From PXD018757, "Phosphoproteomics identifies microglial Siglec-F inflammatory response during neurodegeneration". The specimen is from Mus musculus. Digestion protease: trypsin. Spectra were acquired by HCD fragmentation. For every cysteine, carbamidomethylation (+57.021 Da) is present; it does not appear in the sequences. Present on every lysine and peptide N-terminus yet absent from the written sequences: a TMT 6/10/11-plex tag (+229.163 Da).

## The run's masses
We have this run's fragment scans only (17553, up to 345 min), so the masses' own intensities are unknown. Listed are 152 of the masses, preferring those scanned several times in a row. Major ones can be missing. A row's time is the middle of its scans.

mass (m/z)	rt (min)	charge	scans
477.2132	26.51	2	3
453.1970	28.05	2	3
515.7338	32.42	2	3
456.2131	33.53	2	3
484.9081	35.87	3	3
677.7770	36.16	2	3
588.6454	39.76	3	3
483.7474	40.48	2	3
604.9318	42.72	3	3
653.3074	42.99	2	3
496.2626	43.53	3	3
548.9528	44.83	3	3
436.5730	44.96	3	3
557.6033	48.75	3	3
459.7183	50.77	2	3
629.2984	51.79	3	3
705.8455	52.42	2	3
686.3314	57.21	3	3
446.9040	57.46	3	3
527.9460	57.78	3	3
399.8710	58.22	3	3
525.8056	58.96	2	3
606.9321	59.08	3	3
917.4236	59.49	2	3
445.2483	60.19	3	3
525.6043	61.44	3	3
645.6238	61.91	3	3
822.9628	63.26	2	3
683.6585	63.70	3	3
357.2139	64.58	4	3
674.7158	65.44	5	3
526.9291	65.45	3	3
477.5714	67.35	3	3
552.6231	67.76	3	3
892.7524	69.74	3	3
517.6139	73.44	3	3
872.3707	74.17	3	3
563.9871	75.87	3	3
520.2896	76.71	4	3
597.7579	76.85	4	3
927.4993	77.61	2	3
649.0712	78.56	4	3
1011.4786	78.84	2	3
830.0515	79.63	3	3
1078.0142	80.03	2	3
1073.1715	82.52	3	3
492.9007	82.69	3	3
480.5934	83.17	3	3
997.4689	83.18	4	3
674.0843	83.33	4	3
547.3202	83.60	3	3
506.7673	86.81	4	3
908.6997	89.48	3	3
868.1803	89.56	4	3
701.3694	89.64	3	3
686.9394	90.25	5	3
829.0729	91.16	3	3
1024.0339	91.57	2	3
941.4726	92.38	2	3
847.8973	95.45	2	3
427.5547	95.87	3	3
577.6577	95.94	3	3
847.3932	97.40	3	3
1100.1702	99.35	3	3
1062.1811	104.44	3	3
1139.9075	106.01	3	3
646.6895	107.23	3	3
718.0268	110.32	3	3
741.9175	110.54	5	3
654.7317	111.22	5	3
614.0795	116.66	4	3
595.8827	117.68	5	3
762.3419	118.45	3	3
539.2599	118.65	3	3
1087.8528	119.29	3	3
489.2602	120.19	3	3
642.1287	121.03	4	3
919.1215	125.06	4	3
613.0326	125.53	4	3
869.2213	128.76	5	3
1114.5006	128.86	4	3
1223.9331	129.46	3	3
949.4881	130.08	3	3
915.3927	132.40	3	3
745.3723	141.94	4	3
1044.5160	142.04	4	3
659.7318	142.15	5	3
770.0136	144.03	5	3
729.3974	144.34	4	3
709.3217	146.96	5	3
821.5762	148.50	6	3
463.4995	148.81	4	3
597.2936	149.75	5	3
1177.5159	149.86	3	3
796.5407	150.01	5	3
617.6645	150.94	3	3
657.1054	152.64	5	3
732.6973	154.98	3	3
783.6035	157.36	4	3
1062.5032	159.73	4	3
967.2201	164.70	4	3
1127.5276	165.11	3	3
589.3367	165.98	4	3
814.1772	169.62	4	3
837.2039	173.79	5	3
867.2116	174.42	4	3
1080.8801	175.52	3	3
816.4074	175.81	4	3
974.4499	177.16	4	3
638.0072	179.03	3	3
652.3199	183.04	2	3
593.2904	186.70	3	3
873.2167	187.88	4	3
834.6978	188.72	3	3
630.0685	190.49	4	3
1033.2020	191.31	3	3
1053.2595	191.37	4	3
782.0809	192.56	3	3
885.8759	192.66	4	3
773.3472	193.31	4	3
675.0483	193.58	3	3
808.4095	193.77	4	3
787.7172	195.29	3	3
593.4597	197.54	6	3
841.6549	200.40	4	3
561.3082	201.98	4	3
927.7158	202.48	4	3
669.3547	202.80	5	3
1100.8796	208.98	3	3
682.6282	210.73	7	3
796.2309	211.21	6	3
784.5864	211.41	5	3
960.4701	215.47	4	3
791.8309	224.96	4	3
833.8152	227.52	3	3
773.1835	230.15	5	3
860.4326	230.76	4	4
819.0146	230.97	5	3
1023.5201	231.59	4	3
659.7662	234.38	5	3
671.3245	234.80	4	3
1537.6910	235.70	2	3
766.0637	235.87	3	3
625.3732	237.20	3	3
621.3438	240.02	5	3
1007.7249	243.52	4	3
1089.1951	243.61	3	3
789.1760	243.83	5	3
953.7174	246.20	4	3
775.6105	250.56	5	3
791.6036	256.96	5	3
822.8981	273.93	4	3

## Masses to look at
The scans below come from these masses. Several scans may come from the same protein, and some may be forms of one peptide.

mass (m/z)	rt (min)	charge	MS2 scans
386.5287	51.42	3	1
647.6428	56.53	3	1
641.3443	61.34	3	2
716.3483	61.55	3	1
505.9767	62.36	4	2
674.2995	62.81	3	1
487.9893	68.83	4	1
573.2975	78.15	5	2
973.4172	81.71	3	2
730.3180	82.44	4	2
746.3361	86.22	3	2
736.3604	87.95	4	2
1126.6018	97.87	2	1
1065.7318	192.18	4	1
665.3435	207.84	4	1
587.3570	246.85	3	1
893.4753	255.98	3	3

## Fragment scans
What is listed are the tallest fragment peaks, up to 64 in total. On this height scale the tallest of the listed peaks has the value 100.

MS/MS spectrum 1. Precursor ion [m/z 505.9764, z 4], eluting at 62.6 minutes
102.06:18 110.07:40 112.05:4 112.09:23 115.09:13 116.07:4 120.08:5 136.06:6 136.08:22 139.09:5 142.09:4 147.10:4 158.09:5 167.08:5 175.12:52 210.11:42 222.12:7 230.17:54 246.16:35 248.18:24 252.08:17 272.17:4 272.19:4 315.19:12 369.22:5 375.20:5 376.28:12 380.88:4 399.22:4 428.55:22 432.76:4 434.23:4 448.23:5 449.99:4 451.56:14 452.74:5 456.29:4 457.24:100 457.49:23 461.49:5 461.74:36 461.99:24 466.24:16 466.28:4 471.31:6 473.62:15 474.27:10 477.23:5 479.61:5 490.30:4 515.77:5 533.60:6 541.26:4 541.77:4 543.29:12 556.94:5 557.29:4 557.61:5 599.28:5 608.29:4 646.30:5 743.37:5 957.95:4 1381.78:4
Peak identities:
ion	m/z
imm. E	102.06
imm. R-NH3	112.09
y1-NH3	158.09
y1	175.12
whole tag	230.17
y2	246.16
b3^2	315.19
y3	375.20
y4-NH3	457.24
y4	474.27
y5-H3PO4	543.29
Top candidate: GWRPSS[Phospho]REDS[Phospho]VEAR 0.55; else GWRPS[Phospho]SREDS[Phospho]VEAR 0.35
The doubt is over which residue is modified.
Protein: Chromogranin-A (Chga, P26339)

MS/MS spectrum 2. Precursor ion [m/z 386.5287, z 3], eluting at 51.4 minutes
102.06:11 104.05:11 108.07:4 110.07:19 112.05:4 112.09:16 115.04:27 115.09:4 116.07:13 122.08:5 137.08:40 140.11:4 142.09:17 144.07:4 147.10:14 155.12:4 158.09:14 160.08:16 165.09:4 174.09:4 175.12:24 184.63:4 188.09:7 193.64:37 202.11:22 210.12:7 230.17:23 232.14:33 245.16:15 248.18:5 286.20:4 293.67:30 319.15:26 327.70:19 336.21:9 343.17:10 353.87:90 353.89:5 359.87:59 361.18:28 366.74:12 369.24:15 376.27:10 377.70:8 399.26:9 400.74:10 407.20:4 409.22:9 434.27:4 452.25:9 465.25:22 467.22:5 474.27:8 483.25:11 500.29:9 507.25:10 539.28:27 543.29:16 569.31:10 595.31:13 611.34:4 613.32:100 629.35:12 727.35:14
Peak identities:
ion	m/z
imm. E	102.06
imm. M	104.05
imm. R-NH3	112.09
y1-NH3	158.09
y1	175.12
b1^2	193.64
whole tag	230.17
y2	232.14
b3-H3PO4^2	293.67
y3-H2O	343.17
parent-H3PO4^3	353.87
y3	361.18
y4	474.27
b2-NH3	500.29
y5-H3PO4	543.29
Top candidate: RMS[Phospho]LEGR 0.99
Protein: Caspase-8 (Casp8, O89110)

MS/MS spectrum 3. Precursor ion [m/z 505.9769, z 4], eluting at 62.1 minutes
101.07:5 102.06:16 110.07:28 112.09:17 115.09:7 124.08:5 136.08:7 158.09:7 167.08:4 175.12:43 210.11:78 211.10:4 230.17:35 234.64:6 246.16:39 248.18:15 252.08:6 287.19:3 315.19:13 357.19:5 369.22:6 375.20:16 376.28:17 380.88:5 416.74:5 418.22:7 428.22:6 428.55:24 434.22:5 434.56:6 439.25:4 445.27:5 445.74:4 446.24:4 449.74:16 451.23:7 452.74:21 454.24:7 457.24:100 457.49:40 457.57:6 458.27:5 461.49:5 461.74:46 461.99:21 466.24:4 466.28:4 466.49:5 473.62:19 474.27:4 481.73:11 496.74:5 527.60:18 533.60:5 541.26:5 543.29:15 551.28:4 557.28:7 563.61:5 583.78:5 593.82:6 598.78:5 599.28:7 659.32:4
Peak identities:
ion	m/z
imm. E	102.06
imm. R-NH3	112.09
y1-NH3	158.09
y1	175.12
whole tag	230.17
y2	246.16
b1	287.19
b3^2	315.19
y3-H2O	357.19
y3	375.20
a2	445.27
y4-NH3	457.24
y4	474.27
y5-H3PO4	543.29
Top candidate: GWRPSS[Phospho]REDS[Phospho]VEAR 0.55; else GWRPS[Phospho]SREDS[Phospho]VEAR 0.40
The doubt is over which residue is modified.
Protein: Chromogranin-A (Chga, P26339)

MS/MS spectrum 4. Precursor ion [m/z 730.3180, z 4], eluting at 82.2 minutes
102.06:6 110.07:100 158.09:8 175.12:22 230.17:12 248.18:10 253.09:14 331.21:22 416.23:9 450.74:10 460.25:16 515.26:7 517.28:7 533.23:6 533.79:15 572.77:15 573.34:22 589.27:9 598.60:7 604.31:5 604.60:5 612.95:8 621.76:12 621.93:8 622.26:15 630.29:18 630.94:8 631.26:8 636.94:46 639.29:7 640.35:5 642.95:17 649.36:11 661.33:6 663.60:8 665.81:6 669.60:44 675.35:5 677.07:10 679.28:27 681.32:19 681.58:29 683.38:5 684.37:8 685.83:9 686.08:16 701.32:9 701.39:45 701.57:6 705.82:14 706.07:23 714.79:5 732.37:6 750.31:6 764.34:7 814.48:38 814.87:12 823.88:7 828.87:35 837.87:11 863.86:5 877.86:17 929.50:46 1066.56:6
Peak identities:
ion	m/z
imm. E	102.06
imm. H	110.07
y1-NH3	158.09
y1	175.12
whole tag	230.17
internal HD	253.09
y3	331.21
b6^2	416.23
b7-H3PO4^2	450.74
y4	460.25
b8-H3PO4^2	515.26
b3	517.28
y9^2	533.79
b9-H3PO4^2	572.77
y5	573.34
b4	604.31
b9^2	621.76
b9^2 M+1	622.26
b10-H3PO4^2	630.29
y12-H3PO4^2	661.33
b11-H3PO4^2	665.81
b5	675.35
b10^2	679.28
y6-H2O	683.38
y6-NH3	684.37
b12-H3PO4^2	701.32
y6	701.39
parent-H3PO4^4	705.82
parent-H3PO4^4 M+1	706.07
b11^2	714.79
y14-H3PO4^2	732.37
b12^2	750.31
y7	814.48
b15-H3PO4^2	877.86
y8	929.50
y9	1066.56
Top candidate: TGESARS[Phospho]EDDAAS[Phospho]GEHDIQIEGVR 0.99
Protein: Synaptic vesicle 2-related protein (Svop, Q8BFT9)

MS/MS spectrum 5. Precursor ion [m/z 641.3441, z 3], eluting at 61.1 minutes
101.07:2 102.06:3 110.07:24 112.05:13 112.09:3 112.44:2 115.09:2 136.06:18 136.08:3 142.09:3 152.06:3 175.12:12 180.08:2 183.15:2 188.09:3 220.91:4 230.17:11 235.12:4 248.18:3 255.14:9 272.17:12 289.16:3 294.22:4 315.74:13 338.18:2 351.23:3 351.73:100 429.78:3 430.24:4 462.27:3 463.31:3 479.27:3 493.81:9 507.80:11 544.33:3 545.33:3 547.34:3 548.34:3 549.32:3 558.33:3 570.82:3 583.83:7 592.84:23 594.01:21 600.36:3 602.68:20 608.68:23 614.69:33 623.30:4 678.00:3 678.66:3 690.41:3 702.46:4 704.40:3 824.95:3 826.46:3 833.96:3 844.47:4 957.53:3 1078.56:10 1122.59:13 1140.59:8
Peak identities:
ion	m/z
imm. Q	101.07
imm. R-NH3	112.09
y1	175.12
whole tag	230.17
y2-NH3	255.14
y2	272.17
b1^2	294.22
b2^2	351.73
y4	430.24
b5^2	507.80
b6-H2O^2	549.32
b6^2	558.33
b7-H3PO4^2	592.84
parent-H3PO4^3	608.68
b2	702.46
y11-H3PO4	1122.59
Top candidate: KDPSQTS[Phospho]PLGTPR 0.90; else KDPSQT[Phospho]SPLGTPR 0.05
The doubt is over which residue is modified.
Protein: Pleckstrin homology domain-containing family A member 6 (Plekha6, Q7TQG1)

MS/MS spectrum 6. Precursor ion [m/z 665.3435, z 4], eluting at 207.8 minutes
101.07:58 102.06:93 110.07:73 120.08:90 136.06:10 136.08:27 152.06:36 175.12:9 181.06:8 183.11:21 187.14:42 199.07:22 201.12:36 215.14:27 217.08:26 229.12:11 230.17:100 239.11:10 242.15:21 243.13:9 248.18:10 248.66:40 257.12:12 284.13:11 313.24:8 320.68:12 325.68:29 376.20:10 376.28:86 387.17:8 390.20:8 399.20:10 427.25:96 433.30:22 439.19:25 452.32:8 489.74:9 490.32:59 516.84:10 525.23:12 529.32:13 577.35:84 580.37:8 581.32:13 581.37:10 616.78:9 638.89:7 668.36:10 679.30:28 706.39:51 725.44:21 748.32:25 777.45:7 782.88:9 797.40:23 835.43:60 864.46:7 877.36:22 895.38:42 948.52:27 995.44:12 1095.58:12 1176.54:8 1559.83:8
Peak identities:
ion	m/z
imm. Q	101.07
imm. E	102.06
imm. F	120.08
internal VT-H2O	183.11
internal TL-CO	187.14
internal SE-H2O	199.07
internal VT	201.12
internal TL	215.14
internal SE	217.08
internal EV	229.12
whole tag	230.17
internal LQ	242.15
internal LE	243.13
internal QQ	257.12
y1	376.28
internal FLE	390.20
b3-H3PO4	427.25
y2	490.32
b3	525.23
y3	577.35
b5-H3PO4	581.32
b6-H3PO4	668.36
b5	679.30
y4	706.39
b6-H2O	748.32
b7-H3PO4	797.40
y5	835.43
b7-H2O	877.36
b7	895.38
y6	948.52
y7	1095.58
b10-H2O	1176.54
Top candidate: AGS[Phospho]PGSEVVTLQQFLEESNK 0.99
Protein: Girdin (Ccdc88a, Q5SNZ0)

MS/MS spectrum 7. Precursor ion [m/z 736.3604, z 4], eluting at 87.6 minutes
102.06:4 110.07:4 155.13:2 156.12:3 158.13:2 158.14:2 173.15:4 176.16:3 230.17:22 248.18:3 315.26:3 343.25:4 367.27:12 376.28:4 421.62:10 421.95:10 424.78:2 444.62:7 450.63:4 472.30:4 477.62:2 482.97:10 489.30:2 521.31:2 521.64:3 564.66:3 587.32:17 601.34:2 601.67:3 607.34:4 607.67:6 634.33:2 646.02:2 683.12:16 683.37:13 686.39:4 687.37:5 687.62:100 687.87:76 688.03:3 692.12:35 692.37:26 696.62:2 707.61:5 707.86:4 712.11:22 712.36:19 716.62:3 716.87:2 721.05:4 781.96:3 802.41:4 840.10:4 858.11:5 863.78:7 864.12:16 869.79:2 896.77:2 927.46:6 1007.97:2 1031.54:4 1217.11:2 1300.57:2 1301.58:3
Peak identities:
ion	m/z
imm. E	102.06
whole tag	230.17
a1	315.26
b1	343.25
y2^2	367.27
y1	376.28
y5^3	421.62
y5^3 M+1	421.95
y3^2	424.78
b2	472.30
b3	587.32
b4	686.39
b7-H3PO4	927.46
y16^2	1300.57
Top candidate: IEDVGS[Phospho]DEEDDS[Phospho]GKDKK 0.90
Protein: Heat shock protein HSP 90-beta (Hsp90ab1, P11499)

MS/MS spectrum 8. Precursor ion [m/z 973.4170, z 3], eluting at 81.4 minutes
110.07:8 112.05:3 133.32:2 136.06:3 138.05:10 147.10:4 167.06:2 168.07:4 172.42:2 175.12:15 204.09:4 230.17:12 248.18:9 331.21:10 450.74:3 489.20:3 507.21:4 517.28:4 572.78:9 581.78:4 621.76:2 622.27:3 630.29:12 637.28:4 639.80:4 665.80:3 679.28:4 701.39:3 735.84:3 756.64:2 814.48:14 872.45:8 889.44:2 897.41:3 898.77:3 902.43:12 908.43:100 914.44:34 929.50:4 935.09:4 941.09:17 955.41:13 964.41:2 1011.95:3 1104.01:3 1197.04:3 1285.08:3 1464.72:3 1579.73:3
Peak identities:
ion	m/z
imm. H	110.07
y1	175.12
whole tag	230.17
y3	331.21
b7-H3PO4^2	450.74
b3	517.28
b9-H3PO4^2	572.78
b9^2	621.76
b10-H3PO4^2	630.29
b11-H3PO4^2	665.80
b10^2	679.28
y6	701.39
y7	814.48
y8	929.50
Top candidate: TGES[Phospho]ARSEDDAAS[Phospho]GEHDIQIEGVR 0.45; else TGESARS[Phospho]EDDAAS[Phospho]GEHDIQIEGVR 0.45
The doubt is over which residue is modified.
Protein: Synaptic vesicle 2-related protein (Svop, Q8BFT9)

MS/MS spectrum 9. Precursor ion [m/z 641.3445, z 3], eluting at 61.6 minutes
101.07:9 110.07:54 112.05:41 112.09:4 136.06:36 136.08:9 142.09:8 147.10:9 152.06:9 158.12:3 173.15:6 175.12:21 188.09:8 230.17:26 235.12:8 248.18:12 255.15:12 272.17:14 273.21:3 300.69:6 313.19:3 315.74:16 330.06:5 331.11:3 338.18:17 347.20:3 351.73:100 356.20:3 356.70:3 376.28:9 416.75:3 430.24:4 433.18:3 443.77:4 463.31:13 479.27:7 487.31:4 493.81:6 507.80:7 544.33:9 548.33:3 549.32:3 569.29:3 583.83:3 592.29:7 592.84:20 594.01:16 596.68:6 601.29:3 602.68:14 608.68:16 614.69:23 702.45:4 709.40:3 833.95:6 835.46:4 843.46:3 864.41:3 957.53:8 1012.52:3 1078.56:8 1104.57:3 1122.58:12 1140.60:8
Same precursor as scan 5. Shared peaks include scan 5's b2, b2^2, b5^2, y1, y2 and y4.
Peak identities:
ion	m/z
imm. Q	101.07
imm. R-NH3	112.09
y1	175.12
whole tag	230.17
y2-NH3	255.15
y2	272.17
b2^2	351.73
y4	430.24
b4^2	443.77
b5^2	507.80
b6-H2O^2	549.32
b7-H3PO4^2	592.84
parent-H3PO4^3	608.68
b2	702.45
y7-H3PO4	709.40
y11-H3PO4	1122.58
Top candidate: KDPSQTS[Phospho]PLGTPR 0.70; else KDPSQT[Phospho]SPLGTPR 0.30
The doubt is over which residue is modified.
Protein: Pleckstrin homology domain-containing family A member 6 (Plekha6, Q7TQG1)

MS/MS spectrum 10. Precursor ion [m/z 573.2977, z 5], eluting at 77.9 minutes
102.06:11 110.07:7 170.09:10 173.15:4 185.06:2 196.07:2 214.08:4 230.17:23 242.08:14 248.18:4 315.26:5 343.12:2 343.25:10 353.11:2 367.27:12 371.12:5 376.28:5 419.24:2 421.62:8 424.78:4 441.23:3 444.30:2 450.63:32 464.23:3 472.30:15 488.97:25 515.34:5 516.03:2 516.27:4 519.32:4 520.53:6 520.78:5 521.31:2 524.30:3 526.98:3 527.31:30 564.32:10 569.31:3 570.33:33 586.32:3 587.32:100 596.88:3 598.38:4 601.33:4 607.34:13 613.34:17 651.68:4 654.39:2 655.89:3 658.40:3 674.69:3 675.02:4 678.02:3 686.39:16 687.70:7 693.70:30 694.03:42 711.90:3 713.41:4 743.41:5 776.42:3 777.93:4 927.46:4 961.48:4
Against scan 7, this peptide measures about 79.96 Da lighter. The peaks in common include that scan's b1, b2, b3, b4, y1, y2^2, y3^2 and y5^3.
Peak identities:
ion	m/z
imm. E	102.06
whole tag	230.17
a1	315.26
b1	343.25
y2^2	367.27
y1	376.28
y5^3	421.62
y3^2	424.78
a2	444.30
y6^3	450.63
b2	472.30
y7^3	488.97
y8^3	527.31
b3-H2O	569.31
y9^3	570.33
b3	587.32
y10^3	613.34
y11^3	651.68
a4	658.40
b4	686.39
b5	743.41
b7-H3PO4	927.46
Top candidate: IEDVGS[Phospho]DEEDDSGKDKK 0.85; else IEDVGSDEEDDS[Phospho]GKDKK 0.10
The doubt is over which residue is modified.
Protein: Heat shock protein HSP 90-beta (Hsp90ab1, P11499)

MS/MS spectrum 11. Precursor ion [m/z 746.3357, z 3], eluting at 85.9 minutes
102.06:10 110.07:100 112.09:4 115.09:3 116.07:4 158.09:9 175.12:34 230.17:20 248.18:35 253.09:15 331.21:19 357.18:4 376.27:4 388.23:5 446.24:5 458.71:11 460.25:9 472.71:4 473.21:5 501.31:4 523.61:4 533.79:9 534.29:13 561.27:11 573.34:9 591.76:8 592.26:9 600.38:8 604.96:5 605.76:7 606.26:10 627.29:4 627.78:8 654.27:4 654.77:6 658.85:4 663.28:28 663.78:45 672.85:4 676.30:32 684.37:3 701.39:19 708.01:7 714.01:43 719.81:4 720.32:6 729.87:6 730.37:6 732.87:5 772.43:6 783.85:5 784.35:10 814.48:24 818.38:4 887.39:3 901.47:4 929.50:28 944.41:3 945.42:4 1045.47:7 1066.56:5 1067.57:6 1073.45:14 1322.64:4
Relative to scan 4, the neutral mass is about 681.26 Da lighter. Recurring here: that scan's y3, y4, y5, y6, y7, y8, y9 and y9^2.
Peak identities:
ion	m/z
imm. E	102.06
imm. H	110.07
imm. R-NH3	112.09
y1-NH3	158.09
y1	175.12
whole tag	230.17
internal HD	253.09
y3	331.21
internal DIQ	357.18
b2	446.24
y4	460.25
y9^2	533.79
b3	561.27
y5	573.34
b10-H3PO4^2	605.76
b11-H3PO4^2	663.28
b11-H3PO4^2 M+1	663.78
b4	676.30
y6-NH3	684.37
y6	701.39
b12-H3PO4^2	719.81
b12-H3PO4^2 M+1	720.32
b13-H3PO4^2	783.85
y7	814.48
b6	818.38
b7-H3PO4	887.39
y8	929.50
b8-H3PO4	944.41
y9	1066.56
y9 M+1	1067.57
b9-H3PO4	1073.45
Top candidate: SEDDAAS[Phospho]GEHDIQIEGVR 0.99
Protein: Synaptic vesicle 2-related protein (Svop, Q8BFT9)

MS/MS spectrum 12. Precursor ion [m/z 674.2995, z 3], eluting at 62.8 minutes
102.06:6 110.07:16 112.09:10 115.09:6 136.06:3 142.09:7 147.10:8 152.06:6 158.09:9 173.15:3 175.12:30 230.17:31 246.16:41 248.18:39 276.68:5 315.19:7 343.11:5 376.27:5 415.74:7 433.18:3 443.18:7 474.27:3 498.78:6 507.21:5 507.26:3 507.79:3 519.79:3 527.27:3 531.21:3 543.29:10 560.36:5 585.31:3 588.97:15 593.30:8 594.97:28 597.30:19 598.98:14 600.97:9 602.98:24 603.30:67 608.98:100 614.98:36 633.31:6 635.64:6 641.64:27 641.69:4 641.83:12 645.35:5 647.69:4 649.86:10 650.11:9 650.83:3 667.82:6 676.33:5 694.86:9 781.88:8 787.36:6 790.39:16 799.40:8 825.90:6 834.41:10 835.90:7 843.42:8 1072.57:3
Peak identities:
ion	m/z
imm. E	102.06
imm. R-NH3	112.09
y1-NH3	158.09
y1	175.12
whole tag	230.17
y2	246.16
b3^2	315.19
y4	474.27
b7-H3PO4^2	519.79
y5-H3PO4	543.29
parent-H3PO4^3	641.64
b9-H3PO4^2	641.83
y7-H3PO4	787.36
Top candidate: GWRPSS[Phospho]REDS[Phospho]VEAR 0.50; else GWRPS[Phospho]SREDS[Phospho]VEAR 0.45
The doubt is over which residue is modified.
Protein: Chromogranin-A (Chga, P26339)

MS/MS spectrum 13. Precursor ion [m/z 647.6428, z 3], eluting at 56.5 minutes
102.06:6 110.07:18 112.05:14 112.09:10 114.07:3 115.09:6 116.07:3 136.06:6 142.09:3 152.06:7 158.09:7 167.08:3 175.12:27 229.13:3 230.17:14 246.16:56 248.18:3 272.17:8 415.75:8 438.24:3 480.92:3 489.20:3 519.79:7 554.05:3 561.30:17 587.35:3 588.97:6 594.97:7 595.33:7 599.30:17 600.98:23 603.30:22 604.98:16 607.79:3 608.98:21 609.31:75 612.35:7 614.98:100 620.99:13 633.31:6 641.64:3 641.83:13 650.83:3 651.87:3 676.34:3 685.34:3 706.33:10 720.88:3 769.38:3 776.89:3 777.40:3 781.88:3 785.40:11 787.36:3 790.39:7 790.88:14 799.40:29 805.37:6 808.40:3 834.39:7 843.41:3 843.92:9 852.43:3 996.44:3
Peak identities:
ion	m/z
imm. E	102.06
imm. R-NH3	112.09
y1-NH3	158.09
y1	175.12
y2-NH3	229.13
whole tag	230.17
y2	246.16
b7-H3PO4^2	519.79
y5	561.30
y11-H3PO4^2	607.79
b3-NH3	612.35
parent-H3PO4^3	614.98
parent-H2O^3	641.64
b9-H3PO4^2	641.83
b10-H3PO4^2	685.34
y7-H2O	787.36
b12-H3PO4^2	799.40
y7	805.37
Top candidate: GWRPS[Phospho]SREDSVEAR 0.55; else GWRPSS[Phospho]REDSVEAR 0.45
The doubt is over which residue is modified.
Protein: Chromogranin-A (Chga, P26339)

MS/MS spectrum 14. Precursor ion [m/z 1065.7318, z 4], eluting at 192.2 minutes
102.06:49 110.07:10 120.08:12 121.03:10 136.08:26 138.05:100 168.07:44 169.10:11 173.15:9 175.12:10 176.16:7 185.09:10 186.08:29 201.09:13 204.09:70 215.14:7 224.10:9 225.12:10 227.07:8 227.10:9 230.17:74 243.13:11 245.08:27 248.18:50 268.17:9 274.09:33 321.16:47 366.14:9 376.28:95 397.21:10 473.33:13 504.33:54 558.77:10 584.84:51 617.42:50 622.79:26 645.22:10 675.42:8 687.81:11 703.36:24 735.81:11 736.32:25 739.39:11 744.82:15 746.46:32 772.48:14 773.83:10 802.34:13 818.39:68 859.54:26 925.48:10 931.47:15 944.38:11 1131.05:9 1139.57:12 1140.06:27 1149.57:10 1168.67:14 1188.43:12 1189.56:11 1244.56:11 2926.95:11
Peak identities:
ion	m/z
imm. E	102.06
whole tag	230.17
y1	376.28
internal PEGL	397.21
y2	504.33
y3	617.42
internal PPGS[Phospho]PE	645.22
b4	703.36
y4	746.46
b5	818.39
y5	859.54
b6	931.47
y19-H3PO4^2	1139.57
b9-H3PO4	1244.56
Top candidate: VENMDIS[Phospho]DEEDGGALPPGS[Phospho]PEGLEEDEAELELQK 0.90
Protein: U4/U6.U5 tri-snRNP-associated protein 1 (Sart1, Q9Z315)

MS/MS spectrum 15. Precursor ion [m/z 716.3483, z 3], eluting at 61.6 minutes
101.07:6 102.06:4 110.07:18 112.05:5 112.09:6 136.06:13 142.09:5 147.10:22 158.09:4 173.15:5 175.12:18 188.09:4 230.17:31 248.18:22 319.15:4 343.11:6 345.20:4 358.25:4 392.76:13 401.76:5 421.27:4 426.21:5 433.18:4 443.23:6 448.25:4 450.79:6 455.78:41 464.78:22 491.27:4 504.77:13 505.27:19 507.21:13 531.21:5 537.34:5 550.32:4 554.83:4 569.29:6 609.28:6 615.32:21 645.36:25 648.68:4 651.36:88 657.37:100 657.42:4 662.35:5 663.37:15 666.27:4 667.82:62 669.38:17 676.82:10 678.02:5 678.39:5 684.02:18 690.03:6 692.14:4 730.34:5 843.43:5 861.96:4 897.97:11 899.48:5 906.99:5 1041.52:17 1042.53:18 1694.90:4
Peak identities:
ion	m/z
imm. Q	101.07
imm. R-NH3	112.09
y1-NH3	158.09
y1	175.12
whole tag	230.17
b2^2	358.25
b3-H3PO4^2	392.76
b4-H3PO4^2	421.27
y4-NH3	426.21
y4	443.23
b5-H3PO4^2	504.77
y6	615.32
y7	730.34
y8	843.43
y10	1041.52
y10 M+1	1042.53
Top candidate: KQS[Phospho]GS[Phospho]PTLDTAPNGR 0.90
Protein: Sodium-dependent neutral amino acid transporter B(0)AT2 (Slc6a15, Q8BG16)

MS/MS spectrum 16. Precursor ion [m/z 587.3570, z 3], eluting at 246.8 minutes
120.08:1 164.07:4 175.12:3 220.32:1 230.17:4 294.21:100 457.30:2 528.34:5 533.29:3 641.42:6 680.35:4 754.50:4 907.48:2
Peak identities:
ion	m/z
imm. F	120.08
y1	175.12
whole tag	230.17
b2	457.30
b3	528.34
y5	533.29
b4	641.42
y6	680.35
b5	754.50
y8	907.48
Top candidate: VQAILVNIFGGIMR 0.99
Protein: Succinate--CoA ligase [ADP-forming] subunit beta, mitochondrial (Sucla2, Q9Z2I9)

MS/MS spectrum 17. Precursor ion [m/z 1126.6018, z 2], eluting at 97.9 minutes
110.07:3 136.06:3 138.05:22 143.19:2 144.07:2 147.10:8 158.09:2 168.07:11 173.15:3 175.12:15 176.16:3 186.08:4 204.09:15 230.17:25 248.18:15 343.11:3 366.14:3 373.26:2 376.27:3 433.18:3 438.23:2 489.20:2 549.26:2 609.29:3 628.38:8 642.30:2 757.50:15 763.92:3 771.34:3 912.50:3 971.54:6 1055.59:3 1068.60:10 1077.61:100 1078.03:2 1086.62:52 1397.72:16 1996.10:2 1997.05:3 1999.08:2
Peak identities:
ion	m/z
y1-NH3	158.09
y1	175.12
whole tag	230.17
y3	373.26
y6	628.38
b3-H3PO4	757.50
b10-H3PO4^2	763.92
y15-H3PO4^2	912.50
y9	971.54
parent-H3PO4^2	1077.61
y13	1397.72
Top candidate: TKS[Phospho]PAEEELTPSAVVR 0.90
Protein: Pleckstrin homology domain-containing family A member 6 (Plekha6, Q7TQG1)

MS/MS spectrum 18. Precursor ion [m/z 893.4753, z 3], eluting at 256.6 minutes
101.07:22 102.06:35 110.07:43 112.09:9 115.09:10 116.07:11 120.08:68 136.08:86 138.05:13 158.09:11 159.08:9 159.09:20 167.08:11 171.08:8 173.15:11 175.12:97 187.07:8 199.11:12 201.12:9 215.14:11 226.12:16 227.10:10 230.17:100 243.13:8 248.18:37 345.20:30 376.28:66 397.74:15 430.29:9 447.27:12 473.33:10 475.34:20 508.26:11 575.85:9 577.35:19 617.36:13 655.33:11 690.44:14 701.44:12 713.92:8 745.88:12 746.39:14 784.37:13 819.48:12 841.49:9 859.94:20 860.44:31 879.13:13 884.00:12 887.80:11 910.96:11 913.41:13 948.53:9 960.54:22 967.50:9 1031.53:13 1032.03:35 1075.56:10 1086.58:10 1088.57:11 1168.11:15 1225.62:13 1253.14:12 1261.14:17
Peak identities:
ion	m/z
imm. E	102.06
imm. R-NH3	112.09
imm. F	120.08
imm. Y	136.08
y1-NH3	158.09
y1	175.12
whole tag	230.17
b1	345.20
b2	508.26
y5	617.36
b3	655.33
b8^2	745.88
b8^2 M+1	746.39
b4	784.37
b10^2	859.94
b10^2 M+1	860.44
parent-NH3^3	887.80
b5	913.41
y8	960.54
b13^2	1031.53
y9	1075.56
Top candidate: DYFEEYGKIDTIEIITDR 0.99
Protein: Heterogeneous nuclear ribonucleoproteins A2/B1 (Hnrnpa2b1, O88569)

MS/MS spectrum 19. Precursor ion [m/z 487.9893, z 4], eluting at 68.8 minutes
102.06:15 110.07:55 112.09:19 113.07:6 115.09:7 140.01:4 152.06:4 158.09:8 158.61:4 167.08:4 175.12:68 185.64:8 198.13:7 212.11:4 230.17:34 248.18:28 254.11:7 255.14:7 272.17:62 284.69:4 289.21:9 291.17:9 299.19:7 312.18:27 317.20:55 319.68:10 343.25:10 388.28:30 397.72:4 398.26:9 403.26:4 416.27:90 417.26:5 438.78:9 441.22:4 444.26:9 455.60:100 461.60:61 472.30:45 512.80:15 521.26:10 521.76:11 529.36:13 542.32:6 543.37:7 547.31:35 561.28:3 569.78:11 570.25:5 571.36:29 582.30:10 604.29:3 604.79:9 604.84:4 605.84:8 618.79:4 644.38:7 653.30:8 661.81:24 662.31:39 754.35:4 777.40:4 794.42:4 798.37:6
Peak identities:
ion	m/z
imm. E	102.06
imm. H	110.07
imm. R-NH3	112.09
y1-NH3	158.09
y1	175.12
y3-H2O^2	212.11
whole tag	230.17
a1	289.21
y2	312.18
b1	317.20
a2	388.28
b2-H2O	398.26
b2	416.27
y3	441.22
y8^2	521.26
y8^2 M+1	521.76
b3	529.36
y9^2	569.78
y10-H3PO4^2	604.29
b4	644.38
y11-H3PO4^2	661.81
y6	798.37
Top candidate: SVLDS[Phospho]PSRLDEEHR 0.99
Protein: Dystrobrevin (Dtnb, G3UXK0)

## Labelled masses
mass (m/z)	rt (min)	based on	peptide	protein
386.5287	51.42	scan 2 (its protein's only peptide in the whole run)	RMS[Phospho]LEGR	Casp8 (rests on one peptide)
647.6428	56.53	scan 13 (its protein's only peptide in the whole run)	GWRPS[Phospho]SREDSVEAR (site uncertain)	Chga (rests on one peptide)
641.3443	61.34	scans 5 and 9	KDPSQTS[Phospho]PLGTPR (site uncertain)	Plekha6
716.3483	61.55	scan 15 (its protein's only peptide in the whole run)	KQS[Phospho]GS[Phospho]PTLDTAPNGR	Slc6a15 (rests on one peptide)
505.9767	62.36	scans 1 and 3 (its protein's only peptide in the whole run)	GWRPSS[Phospho]REDS[Phospho]VEAR (site uncertain)	Chga (rests on one peptide)
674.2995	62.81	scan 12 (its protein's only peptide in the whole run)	GWRPSS[Phospho]REDS[Phospho]VEAR (site uncertain)	Chga (rests on one peptide)
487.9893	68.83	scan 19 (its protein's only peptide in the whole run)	SVLDS[Phospho]PSRLDEEHR	Dtnb (rests on one peptide)
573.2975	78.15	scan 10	IEDVGS[Phospho]DEEDDSGKDKK (site uncertain)	Hsp90ab1
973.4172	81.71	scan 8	TGES[Phospho]ARSEDDAAS[Phospho]GEHDIQIEGVR (site uncertain)	Svop
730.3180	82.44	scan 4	TGESARS[Phospho]EDDAAS[Phospho]GEHDIQIEGVR	Svop
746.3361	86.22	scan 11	SEDDAAS[Phospho]GEHDIQIEGVR	Svop
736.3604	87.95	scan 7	IEDVGS[Phospho]DEEDDS[Phospho]GKDKK	Hsp90ab1
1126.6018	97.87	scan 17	TKS[Phospho]PAEEELTPSAVVR	Plekha6
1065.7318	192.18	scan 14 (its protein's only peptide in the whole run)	VENMDIS[Phospho]DEEDGGALPPGS[Phospho]PEGLEEDEAELELQK	Sart1 (rests on one peptide)
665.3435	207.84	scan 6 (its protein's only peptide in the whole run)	AGS[Phospho]PGSEVVTLQQFLEESNK	Ccdc88a (rests on one peptide)
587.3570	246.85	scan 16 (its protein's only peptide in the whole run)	VQAILVNIFGGIMR	Sucla2 (rests on one peptide)
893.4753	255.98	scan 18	DYFEEYGKIDTIEIITDR	Hnrnpa2b1

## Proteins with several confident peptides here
- Scans 4, 8 and 11: 2 peptides of Synaptic vesicle 2-related protein (Svop, Q8BFT9). These scans cover residues 19-42 of its 548 residues.
- Scans 5, 9 and 17: 2 peptides of Pleckstrin homology domain-containing family A member 6 (Plekha6, Q7TQG1). These scans cover residues 858-870 and 899-914 of its 1173 residues.